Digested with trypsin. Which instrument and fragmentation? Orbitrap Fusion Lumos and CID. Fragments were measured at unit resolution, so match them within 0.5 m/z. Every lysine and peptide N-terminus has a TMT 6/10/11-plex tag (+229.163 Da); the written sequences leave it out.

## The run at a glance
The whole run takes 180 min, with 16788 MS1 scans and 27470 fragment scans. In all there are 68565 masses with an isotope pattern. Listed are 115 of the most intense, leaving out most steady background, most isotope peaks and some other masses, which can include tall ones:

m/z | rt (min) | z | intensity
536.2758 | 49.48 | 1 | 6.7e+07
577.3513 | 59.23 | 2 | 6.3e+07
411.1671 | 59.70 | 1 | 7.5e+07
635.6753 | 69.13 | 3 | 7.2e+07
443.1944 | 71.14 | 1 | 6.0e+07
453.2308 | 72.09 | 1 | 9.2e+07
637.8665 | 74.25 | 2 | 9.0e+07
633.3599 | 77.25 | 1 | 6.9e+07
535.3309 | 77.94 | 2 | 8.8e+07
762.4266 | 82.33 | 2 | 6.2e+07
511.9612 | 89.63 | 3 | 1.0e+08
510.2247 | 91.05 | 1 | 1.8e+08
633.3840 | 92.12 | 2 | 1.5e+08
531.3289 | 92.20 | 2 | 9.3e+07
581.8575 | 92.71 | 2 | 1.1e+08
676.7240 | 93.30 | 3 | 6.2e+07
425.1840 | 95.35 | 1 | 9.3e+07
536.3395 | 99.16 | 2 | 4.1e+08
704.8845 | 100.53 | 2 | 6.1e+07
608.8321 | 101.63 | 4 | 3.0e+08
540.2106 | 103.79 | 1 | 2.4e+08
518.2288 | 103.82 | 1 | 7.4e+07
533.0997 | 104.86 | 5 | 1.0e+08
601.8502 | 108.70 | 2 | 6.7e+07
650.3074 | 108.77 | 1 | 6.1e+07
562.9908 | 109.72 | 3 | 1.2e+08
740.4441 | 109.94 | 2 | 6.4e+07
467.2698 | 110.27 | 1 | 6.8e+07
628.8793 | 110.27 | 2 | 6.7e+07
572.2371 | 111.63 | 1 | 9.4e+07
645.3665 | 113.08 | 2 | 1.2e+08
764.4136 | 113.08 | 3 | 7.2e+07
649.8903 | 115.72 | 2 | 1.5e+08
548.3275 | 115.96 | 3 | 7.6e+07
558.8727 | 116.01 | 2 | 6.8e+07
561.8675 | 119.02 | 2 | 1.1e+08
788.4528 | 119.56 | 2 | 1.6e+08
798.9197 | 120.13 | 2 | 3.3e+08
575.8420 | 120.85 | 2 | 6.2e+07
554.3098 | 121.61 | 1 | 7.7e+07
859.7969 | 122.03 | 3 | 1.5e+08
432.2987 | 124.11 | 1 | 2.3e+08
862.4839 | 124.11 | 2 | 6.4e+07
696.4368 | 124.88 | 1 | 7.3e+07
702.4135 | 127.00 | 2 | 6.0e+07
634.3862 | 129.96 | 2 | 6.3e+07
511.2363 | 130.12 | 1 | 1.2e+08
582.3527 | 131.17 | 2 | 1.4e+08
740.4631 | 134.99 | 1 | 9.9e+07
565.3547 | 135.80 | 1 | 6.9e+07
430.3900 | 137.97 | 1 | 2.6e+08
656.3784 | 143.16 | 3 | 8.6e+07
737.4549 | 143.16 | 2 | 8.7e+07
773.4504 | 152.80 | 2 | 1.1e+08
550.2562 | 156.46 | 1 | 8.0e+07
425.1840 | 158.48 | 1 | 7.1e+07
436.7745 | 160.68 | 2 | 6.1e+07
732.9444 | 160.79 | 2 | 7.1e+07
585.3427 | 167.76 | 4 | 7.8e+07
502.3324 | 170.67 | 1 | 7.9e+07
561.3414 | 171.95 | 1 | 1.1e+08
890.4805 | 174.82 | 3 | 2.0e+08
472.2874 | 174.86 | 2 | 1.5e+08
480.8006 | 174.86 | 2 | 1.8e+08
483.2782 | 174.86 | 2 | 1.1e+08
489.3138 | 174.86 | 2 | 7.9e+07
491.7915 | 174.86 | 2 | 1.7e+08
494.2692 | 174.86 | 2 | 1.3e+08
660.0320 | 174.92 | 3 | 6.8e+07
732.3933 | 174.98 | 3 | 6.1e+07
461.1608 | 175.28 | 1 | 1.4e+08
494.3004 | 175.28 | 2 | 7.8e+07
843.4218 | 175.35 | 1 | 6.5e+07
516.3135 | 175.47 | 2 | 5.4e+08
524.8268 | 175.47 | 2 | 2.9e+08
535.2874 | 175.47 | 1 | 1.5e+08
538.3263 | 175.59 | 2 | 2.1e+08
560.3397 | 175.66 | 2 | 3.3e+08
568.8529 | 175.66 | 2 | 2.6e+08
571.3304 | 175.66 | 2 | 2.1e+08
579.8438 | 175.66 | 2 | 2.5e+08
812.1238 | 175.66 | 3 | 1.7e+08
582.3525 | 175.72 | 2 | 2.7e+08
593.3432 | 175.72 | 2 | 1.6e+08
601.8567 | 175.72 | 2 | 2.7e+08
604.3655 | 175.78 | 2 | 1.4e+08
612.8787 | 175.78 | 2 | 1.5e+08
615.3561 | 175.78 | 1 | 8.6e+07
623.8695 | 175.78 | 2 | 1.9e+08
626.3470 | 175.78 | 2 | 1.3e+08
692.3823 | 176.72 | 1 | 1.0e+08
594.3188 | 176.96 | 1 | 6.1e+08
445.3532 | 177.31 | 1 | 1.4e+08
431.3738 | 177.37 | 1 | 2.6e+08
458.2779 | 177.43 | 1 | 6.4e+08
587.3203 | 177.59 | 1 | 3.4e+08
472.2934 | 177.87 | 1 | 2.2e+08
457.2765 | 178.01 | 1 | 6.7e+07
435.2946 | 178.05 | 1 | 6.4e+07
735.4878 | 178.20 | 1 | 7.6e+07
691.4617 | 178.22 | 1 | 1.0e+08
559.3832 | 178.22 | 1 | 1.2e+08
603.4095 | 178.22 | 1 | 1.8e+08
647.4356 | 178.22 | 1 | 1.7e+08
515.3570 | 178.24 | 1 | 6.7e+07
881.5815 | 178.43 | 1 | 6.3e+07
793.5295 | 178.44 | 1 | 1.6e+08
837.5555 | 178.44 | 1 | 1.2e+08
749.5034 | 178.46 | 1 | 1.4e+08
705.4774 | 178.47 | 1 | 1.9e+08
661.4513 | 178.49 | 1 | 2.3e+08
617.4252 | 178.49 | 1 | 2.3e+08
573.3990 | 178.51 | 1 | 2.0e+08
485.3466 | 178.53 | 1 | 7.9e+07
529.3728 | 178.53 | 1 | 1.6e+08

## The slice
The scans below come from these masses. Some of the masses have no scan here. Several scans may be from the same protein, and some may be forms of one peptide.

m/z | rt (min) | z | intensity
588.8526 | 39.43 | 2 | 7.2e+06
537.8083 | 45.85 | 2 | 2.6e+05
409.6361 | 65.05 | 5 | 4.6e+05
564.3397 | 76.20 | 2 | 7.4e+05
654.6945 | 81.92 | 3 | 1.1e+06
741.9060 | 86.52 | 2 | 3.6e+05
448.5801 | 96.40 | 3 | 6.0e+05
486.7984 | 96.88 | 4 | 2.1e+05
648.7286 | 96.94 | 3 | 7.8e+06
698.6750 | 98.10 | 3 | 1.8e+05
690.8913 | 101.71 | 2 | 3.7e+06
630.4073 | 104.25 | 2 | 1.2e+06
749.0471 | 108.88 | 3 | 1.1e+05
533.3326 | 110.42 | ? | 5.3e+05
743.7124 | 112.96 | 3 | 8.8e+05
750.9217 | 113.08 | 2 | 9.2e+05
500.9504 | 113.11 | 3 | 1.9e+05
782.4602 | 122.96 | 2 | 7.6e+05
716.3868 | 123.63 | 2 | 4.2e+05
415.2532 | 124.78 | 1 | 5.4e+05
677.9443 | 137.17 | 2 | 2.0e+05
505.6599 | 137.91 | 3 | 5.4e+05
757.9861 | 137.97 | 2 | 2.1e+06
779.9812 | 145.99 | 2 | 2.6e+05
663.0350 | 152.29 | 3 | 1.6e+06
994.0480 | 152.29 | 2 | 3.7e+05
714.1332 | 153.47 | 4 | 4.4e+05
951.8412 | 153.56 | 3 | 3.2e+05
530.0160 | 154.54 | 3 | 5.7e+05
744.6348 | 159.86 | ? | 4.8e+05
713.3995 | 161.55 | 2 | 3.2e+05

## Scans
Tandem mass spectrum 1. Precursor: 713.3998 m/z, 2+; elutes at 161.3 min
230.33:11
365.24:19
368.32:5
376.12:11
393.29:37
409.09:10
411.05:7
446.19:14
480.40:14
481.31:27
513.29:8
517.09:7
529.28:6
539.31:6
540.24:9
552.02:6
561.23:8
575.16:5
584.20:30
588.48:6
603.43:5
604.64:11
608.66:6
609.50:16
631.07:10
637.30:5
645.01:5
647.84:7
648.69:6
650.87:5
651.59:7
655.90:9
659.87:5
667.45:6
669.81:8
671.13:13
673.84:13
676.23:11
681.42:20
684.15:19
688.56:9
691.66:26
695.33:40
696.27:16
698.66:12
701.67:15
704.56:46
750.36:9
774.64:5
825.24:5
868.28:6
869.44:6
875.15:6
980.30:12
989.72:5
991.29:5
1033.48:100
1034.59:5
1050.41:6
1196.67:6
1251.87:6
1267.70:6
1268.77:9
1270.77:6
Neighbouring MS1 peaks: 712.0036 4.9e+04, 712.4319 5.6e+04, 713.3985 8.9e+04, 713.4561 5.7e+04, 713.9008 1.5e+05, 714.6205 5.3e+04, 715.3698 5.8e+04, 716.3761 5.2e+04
What each peak is: 365.24 [a1]; 393.29 [b1]; 446.19 [y4]; 575.16 [y5]; 637.30 [b3]; 676.23 [y6]; 704.56 [p-H2O++]; 750.36 [b4]; 980.30 [b6]; 1033.48 [y9]; 1034.59 [y9 M+1]
Peptide call: YPFLTESLAR (firm, 98%)

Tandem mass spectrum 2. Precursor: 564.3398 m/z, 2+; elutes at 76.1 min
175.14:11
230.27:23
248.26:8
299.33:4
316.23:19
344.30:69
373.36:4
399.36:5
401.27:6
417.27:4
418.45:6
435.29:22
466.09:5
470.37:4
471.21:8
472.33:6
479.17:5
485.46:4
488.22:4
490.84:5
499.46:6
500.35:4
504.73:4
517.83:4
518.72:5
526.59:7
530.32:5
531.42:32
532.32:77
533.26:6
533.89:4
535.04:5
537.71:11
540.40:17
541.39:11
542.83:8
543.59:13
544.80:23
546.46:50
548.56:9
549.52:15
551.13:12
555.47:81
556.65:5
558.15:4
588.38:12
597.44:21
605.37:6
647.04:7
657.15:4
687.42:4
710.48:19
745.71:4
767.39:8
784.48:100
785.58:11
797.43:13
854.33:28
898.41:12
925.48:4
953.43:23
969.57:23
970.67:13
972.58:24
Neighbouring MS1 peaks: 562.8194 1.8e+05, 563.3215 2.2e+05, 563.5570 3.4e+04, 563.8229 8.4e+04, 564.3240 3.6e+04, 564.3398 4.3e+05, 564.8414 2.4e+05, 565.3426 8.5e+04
What each peak is: 175.14 [y1]; 316.23 [a1]; 344.30 [b1]; 401.27 [y4-NH3]; 418.45 [y4]; 531.42 [y5]; 540.40 [b3]; 555.47 [p-H2O++]; 588.38 [y6]; 597.44 [b4]; 687.42 [y7]; 710.48 [b5]; 767.39 [y8-NH3]; 784.48 [y8]; 785.58 [y8 M+1]; 797.43 [b6]; 854.33 [b7]; 953.43 [b8]
Peptide call: NPVGLSGVR (firm, 99%)

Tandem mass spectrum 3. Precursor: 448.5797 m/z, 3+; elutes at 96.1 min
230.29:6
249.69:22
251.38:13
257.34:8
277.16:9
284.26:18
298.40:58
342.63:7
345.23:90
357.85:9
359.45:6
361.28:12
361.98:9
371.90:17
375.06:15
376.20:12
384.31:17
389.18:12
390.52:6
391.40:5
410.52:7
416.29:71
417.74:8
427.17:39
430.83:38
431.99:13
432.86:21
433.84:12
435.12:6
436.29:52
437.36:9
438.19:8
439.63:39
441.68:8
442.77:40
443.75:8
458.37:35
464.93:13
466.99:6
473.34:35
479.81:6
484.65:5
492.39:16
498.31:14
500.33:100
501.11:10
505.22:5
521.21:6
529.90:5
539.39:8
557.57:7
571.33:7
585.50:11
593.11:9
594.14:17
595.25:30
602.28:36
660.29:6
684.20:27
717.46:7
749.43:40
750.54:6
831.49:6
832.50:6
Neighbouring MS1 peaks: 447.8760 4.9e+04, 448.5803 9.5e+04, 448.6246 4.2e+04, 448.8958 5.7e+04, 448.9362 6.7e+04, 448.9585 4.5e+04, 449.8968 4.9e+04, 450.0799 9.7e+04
What each peak is: 298.40 [b3++]; 345.23 [b1]; 371.90 [b4++]; 416.29 [y3]; 436.29 [b5++]; 442.77 [p-H2O+++]; 458.37 [b2]; 464.93 [b6++]; 473.34 [y4]; 500.33 [y8++]; 585.50 [b8++]; 595.25 [b3]; 602.28 [y5]; 749.43 [y6]; 750.54 [y6 M+1]
Peptide call: DIHFEGLQR (firm, 99%)

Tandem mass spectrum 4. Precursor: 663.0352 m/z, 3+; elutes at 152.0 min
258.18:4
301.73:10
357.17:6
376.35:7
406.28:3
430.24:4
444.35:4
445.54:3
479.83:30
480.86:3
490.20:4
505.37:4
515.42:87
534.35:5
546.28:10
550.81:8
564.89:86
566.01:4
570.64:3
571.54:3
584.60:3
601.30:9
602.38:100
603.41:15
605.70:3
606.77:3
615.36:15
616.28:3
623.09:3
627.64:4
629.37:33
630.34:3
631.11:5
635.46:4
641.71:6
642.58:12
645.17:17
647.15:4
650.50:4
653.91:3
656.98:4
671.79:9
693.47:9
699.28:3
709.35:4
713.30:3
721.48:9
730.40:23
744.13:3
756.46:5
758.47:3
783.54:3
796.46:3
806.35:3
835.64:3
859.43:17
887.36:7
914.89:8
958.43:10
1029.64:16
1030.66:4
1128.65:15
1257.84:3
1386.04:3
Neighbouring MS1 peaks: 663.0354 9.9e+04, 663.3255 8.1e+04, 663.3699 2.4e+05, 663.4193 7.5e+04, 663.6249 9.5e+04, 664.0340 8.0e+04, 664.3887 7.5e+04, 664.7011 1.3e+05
What each peak is: 301.73 [y3++]; 376.35 [y1]; 430.24 [y5++]; 444.35 [b7++]; 479.83 [b8++ or y6++]; 505.37 [y2]; 515.42 [y7++ or b9++]; 550.81 [y8++]; 564.89 [b10++]; 602.38 [y3]; 603.41 [y3 M+1]; 629.37 [b11++]; 642.58 [b4]; 645.17 [y10++]; 693.47 [b12++]; 699.28 [b5]; 730.40 [y4]; 756.46 [b6]; 859.43 [y5]; 887.36 [b7]; 958.43 [b8 or y6]; 1029.64 [y7 or b9]; 1128.65 [b10]; 1257.84 [b11]
Peptide call: GEILGGMAAVEQPEK (firm, 99%)

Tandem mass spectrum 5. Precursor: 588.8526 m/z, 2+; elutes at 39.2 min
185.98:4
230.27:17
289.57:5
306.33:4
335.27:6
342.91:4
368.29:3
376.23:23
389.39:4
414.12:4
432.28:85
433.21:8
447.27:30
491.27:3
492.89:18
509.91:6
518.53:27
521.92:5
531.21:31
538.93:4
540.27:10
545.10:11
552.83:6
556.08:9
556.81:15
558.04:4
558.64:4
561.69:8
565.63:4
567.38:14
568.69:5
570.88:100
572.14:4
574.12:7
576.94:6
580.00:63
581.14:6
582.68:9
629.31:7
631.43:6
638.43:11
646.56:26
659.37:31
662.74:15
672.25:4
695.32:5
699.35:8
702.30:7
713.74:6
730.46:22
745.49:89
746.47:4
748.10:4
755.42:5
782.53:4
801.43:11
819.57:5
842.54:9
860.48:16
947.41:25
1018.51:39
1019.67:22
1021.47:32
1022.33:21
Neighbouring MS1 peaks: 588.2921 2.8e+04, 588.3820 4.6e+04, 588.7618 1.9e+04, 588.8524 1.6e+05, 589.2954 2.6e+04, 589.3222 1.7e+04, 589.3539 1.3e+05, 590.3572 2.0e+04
What each peak is: 376.23 [y1]; 414.12 [b2-H2O]; 432.28 [b2]; 433.21 [b2 M+1]; 447.27 [y2]; 518.53 [y3]; 531.21 [b3]; 580.00 [p-H2O++]; 629.31 [y4-NH3]; 631.43 [a4]; 646.56 [y4]; 659.37 [b4]; 730.46 [b5]; 745.49 [y5]; 746.47 [y5 M+1]; 801.43 [b6]; 842.54 [y6-H2O]; 860.48 [y6]
Peptide call: SDVQAAK (firm, 99%)

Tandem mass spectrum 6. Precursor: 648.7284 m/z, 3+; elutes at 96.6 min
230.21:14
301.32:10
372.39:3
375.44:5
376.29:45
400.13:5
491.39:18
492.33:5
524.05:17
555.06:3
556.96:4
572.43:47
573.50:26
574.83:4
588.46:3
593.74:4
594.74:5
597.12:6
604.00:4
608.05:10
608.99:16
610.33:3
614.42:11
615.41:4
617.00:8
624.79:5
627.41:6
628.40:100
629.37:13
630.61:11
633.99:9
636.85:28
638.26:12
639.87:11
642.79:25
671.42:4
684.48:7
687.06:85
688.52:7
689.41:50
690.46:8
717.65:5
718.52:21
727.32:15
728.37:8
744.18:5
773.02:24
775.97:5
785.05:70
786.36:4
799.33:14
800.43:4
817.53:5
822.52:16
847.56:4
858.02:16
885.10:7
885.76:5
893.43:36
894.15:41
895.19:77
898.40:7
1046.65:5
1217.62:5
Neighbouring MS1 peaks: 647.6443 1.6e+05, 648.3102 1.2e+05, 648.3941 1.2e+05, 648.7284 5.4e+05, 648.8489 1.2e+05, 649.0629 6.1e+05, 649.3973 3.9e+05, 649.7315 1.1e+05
What each peak is: 301.32 [b1]; 372.39 [a2]; 376.29 [y1]; 491.39 [y2]; 492.33 [y2 M+1]; 524.05 [y5++]; 572.43 [b4]; 608.99 [y7++]; 628.40 [b9++]; 642.79 [p-H2O+++]; 671.42 [y4-H2O]; 687.06 [y9++]; 689.41 [y4]; 690.46 [y4 M+1]; 718.52 [b11-H2O++]; 727.32 [b11++]; 773.02 [y11++]; 775.97 [b12-H2O++]; 785.05 [b12++]; 799.33 [b7]; 800.43 [b7 M+1]; 822.52 [y12++]; 898.40 [b8]; 1046.65 [y5]
Peptide call: AVGDGVAVKPTDK (firm, 99%)

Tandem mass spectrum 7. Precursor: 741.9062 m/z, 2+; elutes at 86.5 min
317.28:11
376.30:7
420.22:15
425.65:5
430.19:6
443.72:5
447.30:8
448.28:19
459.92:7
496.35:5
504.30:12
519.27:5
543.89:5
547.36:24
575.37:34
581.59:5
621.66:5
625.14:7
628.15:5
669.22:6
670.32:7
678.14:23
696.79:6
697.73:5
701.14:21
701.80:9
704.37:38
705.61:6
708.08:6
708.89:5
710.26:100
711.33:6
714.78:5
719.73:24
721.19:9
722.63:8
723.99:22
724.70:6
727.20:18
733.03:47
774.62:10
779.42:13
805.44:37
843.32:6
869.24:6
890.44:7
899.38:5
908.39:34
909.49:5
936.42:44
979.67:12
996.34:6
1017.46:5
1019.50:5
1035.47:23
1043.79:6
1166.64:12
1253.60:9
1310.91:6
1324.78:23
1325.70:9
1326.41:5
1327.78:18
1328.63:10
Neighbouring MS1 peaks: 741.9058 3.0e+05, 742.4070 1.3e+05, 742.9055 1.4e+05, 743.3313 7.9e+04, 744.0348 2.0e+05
What each peak is: 317.28 [b1]; 376.30 [y1]; 420.22 [a2]; 430.19 [b2-H2O]; 448.28 [b2]; 504.30 [y2]; 519.27 [a3]; 547.36 [b3]; 575.37 [y3]; 704.37 [y4]; 733.03 [p-H2O++]; 779.42 [b5]; 805.44 [y5]; 890.44 [b6-H2O]; 908.39 [b6]; 909.49 [b6 M+1]; 936.42 [y6]; 1017.46 [y7-H2O]; 1035.47 [y7]; 1166.64 [y8]
Peptide call: SMVMTEAQK (firm, 99%)

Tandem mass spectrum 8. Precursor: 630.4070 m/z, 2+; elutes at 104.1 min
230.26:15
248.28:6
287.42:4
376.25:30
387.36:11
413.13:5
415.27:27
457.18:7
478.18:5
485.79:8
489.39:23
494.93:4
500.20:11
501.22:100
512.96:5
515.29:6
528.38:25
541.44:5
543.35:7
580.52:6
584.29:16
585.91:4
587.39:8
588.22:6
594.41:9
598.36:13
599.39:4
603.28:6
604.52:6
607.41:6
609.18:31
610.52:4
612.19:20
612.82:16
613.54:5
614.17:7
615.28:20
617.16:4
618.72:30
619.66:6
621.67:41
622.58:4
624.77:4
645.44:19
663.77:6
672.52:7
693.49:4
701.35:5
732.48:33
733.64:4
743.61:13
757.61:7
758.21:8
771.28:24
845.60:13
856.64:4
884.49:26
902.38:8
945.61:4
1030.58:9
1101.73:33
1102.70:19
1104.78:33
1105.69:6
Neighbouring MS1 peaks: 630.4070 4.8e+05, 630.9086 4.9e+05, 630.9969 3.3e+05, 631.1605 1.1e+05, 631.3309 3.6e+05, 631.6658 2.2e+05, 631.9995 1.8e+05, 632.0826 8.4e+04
What each peak is: 376.25 [y1]; 387.36 [a2]; 415.27 [b2]; 489.39 [y2]; 500.20 [a3]; 528.38 [b3]; 587.39 [a4]; 598.36 [b4-NH3]; 599.39 [b4-NH3 M+1]; 615.28 [b4]; 621.67 [p-H2O++]; 645.44 [y4]; 672.52 [b5]; 732.48 [y5]; 733.64 [y5 M+1]; 845.60 [y6]; 884.49 [b7]
Peptide call: GQISGVIK (firm, 99%)

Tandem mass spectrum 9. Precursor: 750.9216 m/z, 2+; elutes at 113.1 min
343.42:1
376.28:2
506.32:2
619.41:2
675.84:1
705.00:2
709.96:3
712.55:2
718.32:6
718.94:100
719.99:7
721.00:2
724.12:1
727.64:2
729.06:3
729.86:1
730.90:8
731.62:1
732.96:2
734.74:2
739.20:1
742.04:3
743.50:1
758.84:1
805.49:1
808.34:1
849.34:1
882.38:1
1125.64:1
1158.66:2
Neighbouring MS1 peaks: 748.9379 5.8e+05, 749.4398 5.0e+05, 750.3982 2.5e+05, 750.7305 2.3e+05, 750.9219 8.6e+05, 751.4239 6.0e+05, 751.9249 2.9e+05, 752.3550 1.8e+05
What each peak is: 376.28 [y1]; 742.04 [p-H2O++]
Peptide call: LYIETM[+15.9949]EK (good, 90%)

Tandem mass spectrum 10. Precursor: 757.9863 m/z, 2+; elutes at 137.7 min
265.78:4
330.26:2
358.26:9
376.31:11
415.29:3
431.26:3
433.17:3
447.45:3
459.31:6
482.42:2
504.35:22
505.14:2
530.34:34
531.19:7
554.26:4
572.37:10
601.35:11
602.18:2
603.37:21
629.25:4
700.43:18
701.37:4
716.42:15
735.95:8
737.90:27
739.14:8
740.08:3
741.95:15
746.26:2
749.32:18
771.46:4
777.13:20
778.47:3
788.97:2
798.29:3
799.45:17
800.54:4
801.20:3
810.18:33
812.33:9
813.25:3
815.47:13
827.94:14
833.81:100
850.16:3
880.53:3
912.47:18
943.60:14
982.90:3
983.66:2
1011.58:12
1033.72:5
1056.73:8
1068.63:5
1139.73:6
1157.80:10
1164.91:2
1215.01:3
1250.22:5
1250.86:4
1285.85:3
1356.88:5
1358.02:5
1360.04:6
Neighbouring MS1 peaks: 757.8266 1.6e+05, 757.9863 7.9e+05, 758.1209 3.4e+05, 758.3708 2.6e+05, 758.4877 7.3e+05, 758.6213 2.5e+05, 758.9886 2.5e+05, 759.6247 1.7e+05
What each peak is: 330.26 [a1]; 358.26 [b1]; 376.31 [y1]; 431.26 [a2]; 447.45 [y2]; 459.31 [b2]; 504.35 [y3]; 554.26 [b3-H2O]; 572.37 [b3]; 603.37 [y4]; 700.43 [b4]; 701.37 [b4 M+1]; 716.42 [y5]; 771.46 [a5]; 799.45 [b5]; 800.54 [b5 M+1]; 815.47 [y6]; 912.47 [b6]; 943.60 [y7]; 1011.58 [b7]; 1056.73 [y8]; 1068.63 [b8]; 1157.80 [y9]
Peptide call: QTIQVIVGAK (firm, 99%)

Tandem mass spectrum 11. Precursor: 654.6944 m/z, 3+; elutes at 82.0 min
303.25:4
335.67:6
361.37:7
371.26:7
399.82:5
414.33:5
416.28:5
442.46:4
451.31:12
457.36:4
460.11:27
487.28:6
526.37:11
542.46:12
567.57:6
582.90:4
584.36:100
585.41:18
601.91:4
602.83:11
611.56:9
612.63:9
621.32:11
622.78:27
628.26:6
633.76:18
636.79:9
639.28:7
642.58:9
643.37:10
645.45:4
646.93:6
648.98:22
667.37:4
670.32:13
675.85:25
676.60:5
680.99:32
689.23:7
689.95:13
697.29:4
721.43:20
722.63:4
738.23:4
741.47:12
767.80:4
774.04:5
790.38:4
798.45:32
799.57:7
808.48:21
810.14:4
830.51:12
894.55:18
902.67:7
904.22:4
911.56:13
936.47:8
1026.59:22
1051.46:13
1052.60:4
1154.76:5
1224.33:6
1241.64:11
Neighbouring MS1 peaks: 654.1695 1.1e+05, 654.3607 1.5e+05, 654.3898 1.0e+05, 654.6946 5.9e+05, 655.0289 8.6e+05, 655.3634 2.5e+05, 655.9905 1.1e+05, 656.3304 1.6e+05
What each peak is: 303.25 [y2]; 361.37 [y6++]; 414.33 [b2]; 416.28 [y3]; 487.28 [y4]; 526.37 [y9++]; 542.46 [b3]; 582.90 [y10++]; 584.36 [y5]; 585.41 [y5 M+1]; 611.56 [y11++]; 621.32 [b10++]; 646.93 [y12++]; 648.98 [p-H2O+++]; 670.32 [b4]; 680.99 [b11-H2O++]; 689.95 [b11++]; 721.43 [y6]; 722.63 [y6 M+1]; 741.47 [b5]; 774.04 [b13++]; 790.38 [y7-H2O]; 798.45 [b6]; 799.57 [b6 M+1]; 808.48 [y7]; 830.51 [b14++]; 894.55 [b15++ or b7-NH3]; 911.56 [b7]; 936.47 [y8]; 1026.59 [b8]; 1051.46 [y9]; 1052.60 [y9 M+1]; 1154.76 [b9]; 1241.64 [b10]
Peptide call: LAQQAGIDQSHPALQR (firm, 99%)

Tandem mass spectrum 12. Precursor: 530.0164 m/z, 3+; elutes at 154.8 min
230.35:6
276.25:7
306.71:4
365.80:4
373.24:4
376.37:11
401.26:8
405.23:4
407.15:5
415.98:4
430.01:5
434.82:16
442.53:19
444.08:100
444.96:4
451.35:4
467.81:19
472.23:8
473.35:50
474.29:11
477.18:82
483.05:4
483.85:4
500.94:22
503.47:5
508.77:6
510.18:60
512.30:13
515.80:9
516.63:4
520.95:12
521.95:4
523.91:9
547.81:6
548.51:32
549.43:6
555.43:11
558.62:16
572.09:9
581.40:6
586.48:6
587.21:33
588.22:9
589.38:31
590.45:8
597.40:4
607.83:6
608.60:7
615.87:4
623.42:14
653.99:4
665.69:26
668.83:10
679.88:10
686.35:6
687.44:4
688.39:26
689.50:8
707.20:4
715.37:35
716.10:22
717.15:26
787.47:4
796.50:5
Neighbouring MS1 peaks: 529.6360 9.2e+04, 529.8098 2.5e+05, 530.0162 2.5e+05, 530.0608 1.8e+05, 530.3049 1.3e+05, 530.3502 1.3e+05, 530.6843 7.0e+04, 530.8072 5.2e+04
What each peak is: 376.37 [y1]; 442.53 [b2]; 473.35 [y2]; 474.29 [y2 M+1]; 555.43 [b3]; 558.62 [b7++]; 623.42 [y8++]; 796.50 [b5]
Peptide call: LVLIQYRPK (good, 90%)

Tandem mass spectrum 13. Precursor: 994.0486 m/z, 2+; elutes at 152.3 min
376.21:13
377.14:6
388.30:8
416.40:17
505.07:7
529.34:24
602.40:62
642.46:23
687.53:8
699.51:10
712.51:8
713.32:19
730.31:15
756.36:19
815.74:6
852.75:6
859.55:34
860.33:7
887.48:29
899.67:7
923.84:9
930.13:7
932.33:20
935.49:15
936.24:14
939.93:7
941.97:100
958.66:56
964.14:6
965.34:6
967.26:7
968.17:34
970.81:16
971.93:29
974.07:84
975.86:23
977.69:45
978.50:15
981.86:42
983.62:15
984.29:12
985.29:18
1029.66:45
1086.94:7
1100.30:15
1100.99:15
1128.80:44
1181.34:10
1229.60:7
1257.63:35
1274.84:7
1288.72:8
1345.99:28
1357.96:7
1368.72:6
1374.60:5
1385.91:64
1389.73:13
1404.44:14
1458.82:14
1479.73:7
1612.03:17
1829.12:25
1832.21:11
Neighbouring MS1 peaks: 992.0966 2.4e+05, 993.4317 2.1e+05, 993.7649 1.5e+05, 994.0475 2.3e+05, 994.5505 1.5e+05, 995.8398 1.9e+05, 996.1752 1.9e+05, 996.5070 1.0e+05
The same neutral mass as scan 4, at another charge and at about the same time. Shared peaks include scan 4's b5, b6, b7, b10, b11, y1, y3 and y5.
What each peak is: 376.21 [y1]; 388.30 [a2]; 416.40 [b2]; 529.34 [b3]; 602.40 [y3]; 642.46 [b4]; 699.51 [b5]; 712.51 [y4-H2O]; 730.31 [y4 or y12++]; 756.36 [b6]; 859.55 [y5]; 887.48 [b7]; 958.66 [y6 or b8]; 985.29 [p-H2O++]; 1029.66 [y7]; 1128.80 [b10]; 1257.63 [b11]; 1288.72 [y10]; 1345.99 [y11]; 1357.96 [a12]; 1368.72 [b12-NH3]; 1385.91 [b12]; 1458.82 [y12]; 1612.03 [b14]
Peptide call: GEILGGMAAVEQPEK (firm, 99%)

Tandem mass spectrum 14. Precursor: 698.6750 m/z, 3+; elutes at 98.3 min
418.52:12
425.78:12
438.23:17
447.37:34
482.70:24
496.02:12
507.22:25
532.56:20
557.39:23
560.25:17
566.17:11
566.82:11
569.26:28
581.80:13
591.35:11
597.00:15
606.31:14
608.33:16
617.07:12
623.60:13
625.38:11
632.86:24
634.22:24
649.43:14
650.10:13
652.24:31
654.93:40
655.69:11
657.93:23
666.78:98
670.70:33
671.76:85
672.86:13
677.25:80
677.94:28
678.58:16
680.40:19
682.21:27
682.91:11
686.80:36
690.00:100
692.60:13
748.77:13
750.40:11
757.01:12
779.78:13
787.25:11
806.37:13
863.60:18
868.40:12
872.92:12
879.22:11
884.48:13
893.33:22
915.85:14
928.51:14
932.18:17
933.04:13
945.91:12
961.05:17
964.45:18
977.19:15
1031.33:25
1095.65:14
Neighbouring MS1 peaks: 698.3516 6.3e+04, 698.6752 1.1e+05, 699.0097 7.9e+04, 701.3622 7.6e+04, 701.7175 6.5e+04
What each peak is: 447.37 [b7++]; 560.25 [y4]; 581.80 [b10++]; 634.22 [b4-H2O]; 652.24 [b4]; 657.93 [y12++]; 677.25 [y13-H2O++]; 686.80 [y13++]; 893.33 [b7]; 964.45 [b8]; 1031.33 [y9]
Peptide call: GYDSAGLAVVDAEGHM[+15.9949]TR (firm, 98%)

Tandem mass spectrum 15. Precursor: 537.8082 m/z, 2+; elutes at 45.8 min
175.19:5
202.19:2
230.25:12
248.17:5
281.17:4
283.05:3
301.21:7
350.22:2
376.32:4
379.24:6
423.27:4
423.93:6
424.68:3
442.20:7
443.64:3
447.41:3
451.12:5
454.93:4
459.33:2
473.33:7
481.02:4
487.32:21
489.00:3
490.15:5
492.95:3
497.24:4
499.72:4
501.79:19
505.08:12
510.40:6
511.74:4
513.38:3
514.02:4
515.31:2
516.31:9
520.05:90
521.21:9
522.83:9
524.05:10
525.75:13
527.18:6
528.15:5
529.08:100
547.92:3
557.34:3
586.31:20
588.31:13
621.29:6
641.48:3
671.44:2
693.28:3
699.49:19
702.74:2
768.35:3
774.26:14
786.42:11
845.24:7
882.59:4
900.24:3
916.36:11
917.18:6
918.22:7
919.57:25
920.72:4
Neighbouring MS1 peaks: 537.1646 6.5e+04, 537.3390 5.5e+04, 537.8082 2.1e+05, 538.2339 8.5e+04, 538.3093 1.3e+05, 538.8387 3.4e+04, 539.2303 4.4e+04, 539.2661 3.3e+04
What each peak is: 175.19 [y1]; 301.21 [b1]; 459.33 [a3]; 487.32 [b3]; 529.08 [p-H2O++]; 586.31 [b4]; 588.31 [y5]; 671.44 [a5]; 699.49 [b5]; 768.35 [b6-H2O]; 774.26 [y7]; 786.42 [b6]
Peptide call: AGEVLSNR (firm, 98%)

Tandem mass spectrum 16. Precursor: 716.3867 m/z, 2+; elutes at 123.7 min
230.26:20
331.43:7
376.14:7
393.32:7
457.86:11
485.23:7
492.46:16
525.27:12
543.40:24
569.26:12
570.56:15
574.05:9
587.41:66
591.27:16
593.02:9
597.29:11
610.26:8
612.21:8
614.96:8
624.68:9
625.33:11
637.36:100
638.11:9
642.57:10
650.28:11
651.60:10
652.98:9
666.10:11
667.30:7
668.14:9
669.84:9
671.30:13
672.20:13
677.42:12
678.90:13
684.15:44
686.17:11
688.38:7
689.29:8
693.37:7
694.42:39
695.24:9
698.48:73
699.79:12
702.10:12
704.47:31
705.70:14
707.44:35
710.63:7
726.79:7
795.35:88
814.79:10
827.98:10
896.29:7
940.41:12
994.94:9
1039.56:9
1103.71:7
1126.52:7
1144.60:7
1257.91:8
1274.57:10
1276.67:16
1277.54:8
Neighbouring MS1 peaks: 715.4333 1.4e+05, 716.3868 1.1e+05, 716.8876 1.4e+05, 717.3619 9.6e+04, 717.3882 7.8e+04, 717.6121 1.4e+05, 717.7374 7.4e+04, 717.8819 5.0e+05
What each peak is: 393.32 [b1]; 492.46 [b2]; 637.36 [y5]; 707.44 [p-H2O++]; 795.35 [b5]; 896.29 [b6]; 940.41 [y8]; 1039.56 [y9]; 1126.52 [b8-H2O]; 1144.60 [b8]
Peptide call: YVTSDTFTLR (firm, 99%)

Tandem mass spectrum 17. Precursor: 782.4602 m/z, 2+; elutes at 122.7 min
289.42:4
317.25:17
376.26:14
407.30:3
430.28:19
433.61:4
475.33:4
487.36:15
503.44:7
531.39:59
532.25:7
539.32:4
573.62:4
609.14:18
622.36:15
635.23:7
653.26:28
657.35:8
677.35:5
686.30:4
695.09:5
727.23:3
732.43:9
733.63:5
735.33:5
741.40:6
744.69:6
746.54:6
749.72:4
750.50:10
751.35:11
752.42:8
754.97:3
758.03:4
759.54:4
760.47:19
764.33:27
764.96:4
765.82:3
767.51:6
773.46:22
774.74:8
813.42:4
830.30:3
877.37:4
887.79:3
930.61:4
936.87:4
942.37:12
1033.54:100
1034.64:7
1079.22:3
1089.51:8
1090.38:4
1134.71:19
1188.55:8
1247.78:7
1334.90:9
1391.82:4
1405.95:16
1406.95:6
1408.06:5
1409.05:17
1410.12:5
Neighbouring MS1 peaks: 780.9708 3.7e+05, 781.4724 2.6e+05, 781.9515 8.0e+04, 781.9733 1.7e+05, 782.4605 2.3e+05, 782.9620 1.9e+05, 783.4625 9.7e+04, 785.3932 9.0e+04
What each peak is: 317.25 [b1]; 376.26 [y1]; 430.28 [b2]; 475.33 [y2]; 503.44 [a3]; 531.39 [b3]; 532.25 [b3 M+1]; 622.36 [y3]; 657.35 [a5]; 751.35 [y4]; 773.46 [p-H2O++]; 813.42 [b6]; 942.37 [b7]; 1033.54 [y7]; 1034.64 [y7 M+1]; 1089.51 [b8]; 1090.38 [b8 M+1]; 1134.71 [y8]; 1188.55 [b9]; 1247.78 [y9]
Peptide call: SLTPGQEFVK (firm, 99%)

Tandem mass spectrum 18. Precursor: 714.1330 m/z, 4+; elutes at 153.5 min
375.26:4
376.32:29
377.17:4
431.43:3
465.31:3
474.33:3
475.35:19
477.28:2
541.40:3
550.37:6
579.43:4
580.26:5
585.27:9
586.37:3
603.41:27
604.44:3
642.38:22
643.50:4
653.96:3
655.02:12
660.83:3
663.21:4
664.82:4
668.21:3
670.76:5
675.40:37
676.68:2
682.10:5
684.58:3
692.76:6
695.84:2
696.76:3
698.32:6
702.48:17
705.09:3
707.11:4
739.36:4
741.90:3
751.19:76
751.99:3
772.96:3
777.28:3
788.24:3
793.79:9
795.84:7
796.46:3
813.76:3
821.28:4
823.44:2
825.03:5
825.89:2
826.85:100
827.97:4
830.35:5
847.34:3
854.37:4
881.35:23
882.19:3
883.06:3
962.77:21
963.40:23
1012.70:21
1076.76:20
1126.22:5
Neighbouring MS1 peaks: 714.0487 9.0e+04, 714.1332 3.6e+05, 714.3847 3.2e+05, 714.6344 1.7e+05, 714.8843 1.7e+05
What each peak is: 376.32 [y1]; 377.17 [y1 M+1]; 475.35 [y2]; 603.41 [y3]; 604.44 [y3 M+1]; 655.02 [b12++]; 702.48 [y4]; 825.03 [b16++]; 881.35 [b17++]; 963.40 [b18++]; 1012.70 [b19++]; 1076.76 [b20++]
Peptide call: LAGEGEAGEHGAPAGDLYVQVQVK (firm, 99%)

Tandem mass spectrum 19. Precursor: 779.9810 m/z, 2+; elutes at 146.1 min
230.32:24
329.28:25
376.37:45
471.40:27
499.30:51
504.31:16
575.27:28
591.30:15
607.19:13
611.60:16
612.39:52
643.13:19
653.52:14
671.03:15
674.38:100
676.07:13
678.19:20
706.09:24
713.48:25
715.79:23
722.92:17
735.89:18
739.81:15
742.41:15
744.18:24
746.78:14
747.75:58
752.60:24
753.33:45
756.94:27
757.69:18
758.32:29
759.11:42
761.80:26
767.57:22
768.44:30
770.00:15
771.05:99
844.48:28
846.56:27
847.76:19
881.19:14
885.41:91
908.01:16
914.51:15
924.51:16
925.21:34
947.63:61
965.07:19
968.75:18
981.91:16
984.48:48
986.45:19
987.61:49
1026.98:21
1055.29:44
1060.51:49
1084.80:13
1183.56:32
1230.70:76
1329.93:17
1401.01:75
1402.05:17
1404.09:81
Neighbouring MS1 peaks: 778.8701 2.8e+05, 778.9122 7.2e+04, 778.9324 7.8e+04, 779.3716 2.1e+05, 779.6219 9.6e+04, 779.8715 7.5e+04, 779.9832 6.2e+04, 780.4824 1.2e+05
What each peak is: 329.28 [b1]; 376.37 [y1]; 471.40 [a3]; 499.30 [b3]; 504.31 [y2]; 575.27 [y3]; 612.39 [b4]; 674.38 [y4]; 713.48 [b5]; 742.41 [a6]; 771.05 [p-H2O++]; 846.56 [y6]; 885.41 [b7]; 947.63 [y7]; 984.48 [b8]; 1060.51 [y8]; 1183.56 [b10]; 1230.70 [y10]
Peptide call: VGLLTGDVAQK (firm, 99%)

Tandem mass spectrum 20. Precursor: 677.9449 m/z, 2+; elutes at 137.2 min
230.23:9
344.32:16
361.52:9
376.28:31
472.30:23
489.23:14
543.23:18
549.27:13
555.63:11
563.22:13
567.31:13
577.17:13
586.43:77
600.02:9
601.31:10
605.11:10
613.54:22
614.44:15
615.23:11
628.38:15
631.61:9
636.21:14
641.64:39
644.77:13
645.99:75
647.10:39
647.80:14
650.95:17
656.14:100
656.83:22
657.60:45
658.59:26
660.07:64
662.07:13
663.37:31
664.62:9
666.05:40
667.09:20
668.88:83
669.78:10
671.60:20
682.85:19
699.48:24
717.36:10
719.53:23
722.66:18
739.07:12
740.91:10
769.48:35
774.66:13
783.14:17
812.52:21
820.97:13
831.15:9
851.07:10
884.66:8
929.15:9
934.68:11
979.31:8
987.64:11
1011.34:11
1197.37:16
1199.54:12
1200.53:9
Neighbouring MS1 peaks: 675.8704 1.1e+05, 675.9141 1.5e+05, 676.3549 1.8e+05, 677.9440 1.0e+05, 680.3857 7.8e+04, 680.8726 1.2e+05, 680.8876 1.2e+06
What each peak is: 344.32 [b1]; 376.28 [y1]; 472.30 [b2]; 489.23 [y2]; 543.23 [b3]; 586.43 [y3]; 628.38 [a4]; 668.88 [p-H2O++]; 699.48 [y4]; 769.48 [b5]; 812.52 [y5]
Peptide call: NQAILPLK (firm, 99%)

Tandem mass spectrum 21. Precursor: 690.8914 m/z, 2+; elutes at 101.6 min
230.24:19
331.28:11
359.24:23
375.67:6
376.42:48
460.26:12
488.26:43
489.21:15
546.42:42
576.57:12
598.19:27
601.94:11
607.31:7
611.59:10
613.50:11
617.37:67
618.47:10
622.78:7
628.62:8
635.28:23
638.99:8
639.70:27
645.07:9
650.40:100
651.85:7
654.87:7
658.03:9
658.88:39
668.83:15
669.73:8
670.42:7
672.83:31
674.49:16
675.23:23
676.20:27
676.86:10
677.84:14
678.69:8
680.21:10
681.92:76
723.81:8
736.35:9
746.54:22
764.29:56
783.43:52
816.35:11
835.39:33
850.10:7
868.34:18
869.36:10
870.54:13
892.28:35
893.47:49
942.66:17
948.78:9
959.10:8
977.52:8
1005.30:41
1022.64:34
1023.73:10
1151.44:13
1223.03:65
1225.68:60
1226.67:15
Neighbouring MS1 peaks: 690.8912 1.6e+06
What each peak is: 331.28 [a1]; 359.24 [b1]; 376.42 [y1]; 460.26 [a2]; 488.26 [b2]; 546.42 [y3]; 607.31 [a3]; 617.37 [y4]; 618.47 [y4 M+1]; 635.28 [b3]; 681.92 [p-H2O++]; 746.54 [y5]; 764.29 [b4]; 835.39 [b5]; 892.28 [b6]; 893.47 [y6]; 977.52 [a7]; 1005.30 [b7]; 1022.64 [y7]; 1023.73 [y7 M+1]
Peptide call: EEFEAGIK (firm, 99%)

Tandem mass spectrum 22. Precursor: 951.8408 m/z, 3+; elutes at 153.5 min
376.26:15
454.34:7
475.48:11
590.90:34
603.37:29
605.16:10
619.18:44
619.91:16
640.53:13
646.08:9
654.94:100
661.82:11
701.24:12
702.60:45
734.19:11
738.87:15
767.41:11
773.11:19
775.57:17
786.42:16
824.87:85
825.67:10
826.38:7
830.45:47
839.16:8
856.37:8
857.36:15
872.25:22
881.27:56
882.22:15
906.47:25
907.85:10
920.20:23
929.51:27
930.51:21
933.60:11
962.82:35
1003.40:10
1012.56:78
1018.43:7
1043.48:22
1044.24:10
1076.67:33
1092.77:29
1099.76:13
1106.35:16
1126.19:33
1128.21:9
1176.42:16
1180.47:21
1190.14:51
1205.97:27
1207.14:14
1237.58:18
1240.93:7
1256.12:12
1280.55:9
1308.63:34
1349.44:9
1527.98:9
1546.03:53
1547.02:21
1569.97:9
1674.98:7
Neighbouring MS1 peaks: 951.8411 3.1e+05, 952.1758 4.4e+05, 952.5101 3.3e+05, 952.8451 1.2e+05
Same neutral mass as scan 18, in a different charge state and at about the same time. Recurring here: scan 18's b16++, b17++, b19++, b20++, y1, y2, y3 and y4.
What each peak is: 376.26 [y1]; 454.34 [b3-NH3]; 475.48 [y2]; 590.90 [b10++]; 603.37 [y3]; 619.18 [b11++]; 646.08 [b12-H2O++]; 654.94 [b12++]; 702.60 [y4]; 738.87 [b14++]; 767.41 [b15++]; 786.42 [b6]; 824.87 [b16++]; 830.45 [y5]; 857.36 [b7]; 881.27 [b17++]; 906.47 [y15++]; 929.51 [y6]; 930.51 [y6 M+1]; 962.82 [b18++]; 1003.40 [b19-H2O++]; 1012.56 [b19++]; 1043.48 [b9]; 1076.67 [b20++]; 1092.77 [y7]; 1126.19 [b21++]; 1180.47 [b10]; 1190.14 [b22++]; 1205.97 [y8]; 1207.14 [y8 M+1]; 1237.58 [b11]; 1256.12 [y23++]; 1308.63 [b12]; 1546.03 [y12]; 1547.02 [y12 M+1]
Peptide call: LAGEGEAGEHGAPAGDLYVQVQVK (firm, 99%)

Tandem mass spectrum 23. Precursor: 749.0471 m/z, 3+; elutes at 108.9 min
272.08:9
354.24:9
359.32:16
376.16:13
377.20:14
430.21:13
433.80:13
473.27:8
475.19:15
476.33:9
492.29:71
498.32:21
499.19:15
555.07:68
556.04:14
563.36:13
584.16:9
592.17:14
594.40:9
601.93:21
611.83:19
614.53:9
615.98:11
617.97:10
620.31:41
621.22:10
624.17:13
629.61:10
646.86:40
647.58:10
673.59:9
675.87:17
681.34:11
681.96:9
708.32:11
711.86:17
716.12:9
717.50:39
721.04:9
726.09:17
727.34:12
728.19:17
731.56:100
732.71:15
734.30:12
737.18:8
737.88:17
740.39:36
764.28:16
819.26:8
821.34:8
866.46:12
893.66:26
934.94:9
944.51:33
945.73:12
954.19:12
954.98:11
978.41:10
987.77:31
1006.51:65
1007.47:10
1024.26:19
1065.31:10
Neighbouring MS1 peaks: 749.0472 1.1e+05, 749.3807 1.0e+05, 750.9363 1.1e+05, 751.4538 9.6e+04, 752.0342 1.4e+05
What each peak is: 272.08 [y2]; 359.32 [y3]; 377.20 [b4++]; 433.80 [b5++ or y7++]; 498.32 [b6++]; 555.07 [b7++]; 646.86 [b9++]; 737.18 [y6]; 866.46 [y7 or b5]; 893.66 [b13++]; 987.77 [b15++]
Peptide call: QEEHIELIASENYTSPR (firm, 99%)

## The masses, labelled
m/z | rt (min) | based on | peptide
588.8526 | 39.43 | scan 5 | SDVQAAK
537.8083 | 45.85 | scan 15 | AGEVLSNR
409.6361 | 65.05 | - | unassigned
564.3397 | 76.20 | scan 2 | NPVGLSGVR
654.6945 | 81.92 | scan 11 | LAQQAGIDQSHPALQR
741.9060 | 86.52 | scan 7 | SMVMTEAQK
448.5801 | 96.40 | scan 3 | DIHFEGLQR
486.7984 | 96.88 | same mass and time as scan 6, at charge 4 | AVGDGVAVKPTDK
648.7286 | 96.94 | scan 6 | AVGDGVAVKPTDK
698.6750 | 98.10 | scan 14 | GYDSAGLAVVDAEGHM[+15.9949]TR
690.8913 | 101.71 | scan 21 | EEFEAGIK
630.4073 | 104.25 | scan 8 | GQISGVIK
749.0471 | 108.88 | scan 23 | QEEHIELIASENYTSPR
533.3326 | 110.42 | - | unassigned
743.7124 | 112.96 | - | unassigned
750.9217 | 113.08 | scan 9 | LYIETM[+15.9949]EK
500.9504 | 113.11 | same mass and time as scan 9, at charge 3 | LYIETM[+15.9949]EK
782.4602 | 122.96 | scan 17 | SLTPGQEFVK
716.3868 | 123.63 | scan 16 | YVTSDTFTLR
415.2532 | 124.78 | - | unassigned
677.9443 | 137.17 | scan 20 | NQAILPLK
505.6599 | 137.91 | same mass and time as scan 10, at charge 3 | QTIQVIVGAK
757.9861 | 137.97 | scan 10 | QTIQVIVGAK
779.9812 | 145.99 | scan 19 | VGLLTGDVAQK
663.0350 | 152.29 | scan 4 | GEILGGMAAVEQPEK
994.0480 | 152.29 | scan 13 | GEILGGMAAVEQPEK
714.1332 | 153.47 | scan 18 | LAGEGEAGEHGAPAGDLYVQVQVK
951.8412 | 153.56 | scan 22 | LAGEGEAGEHGAPAGDLYVQVQVK
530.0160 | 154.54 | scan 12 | LVLIQYRPK
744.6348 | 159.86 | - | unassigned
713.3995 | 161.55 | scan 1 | YPFLTESLAR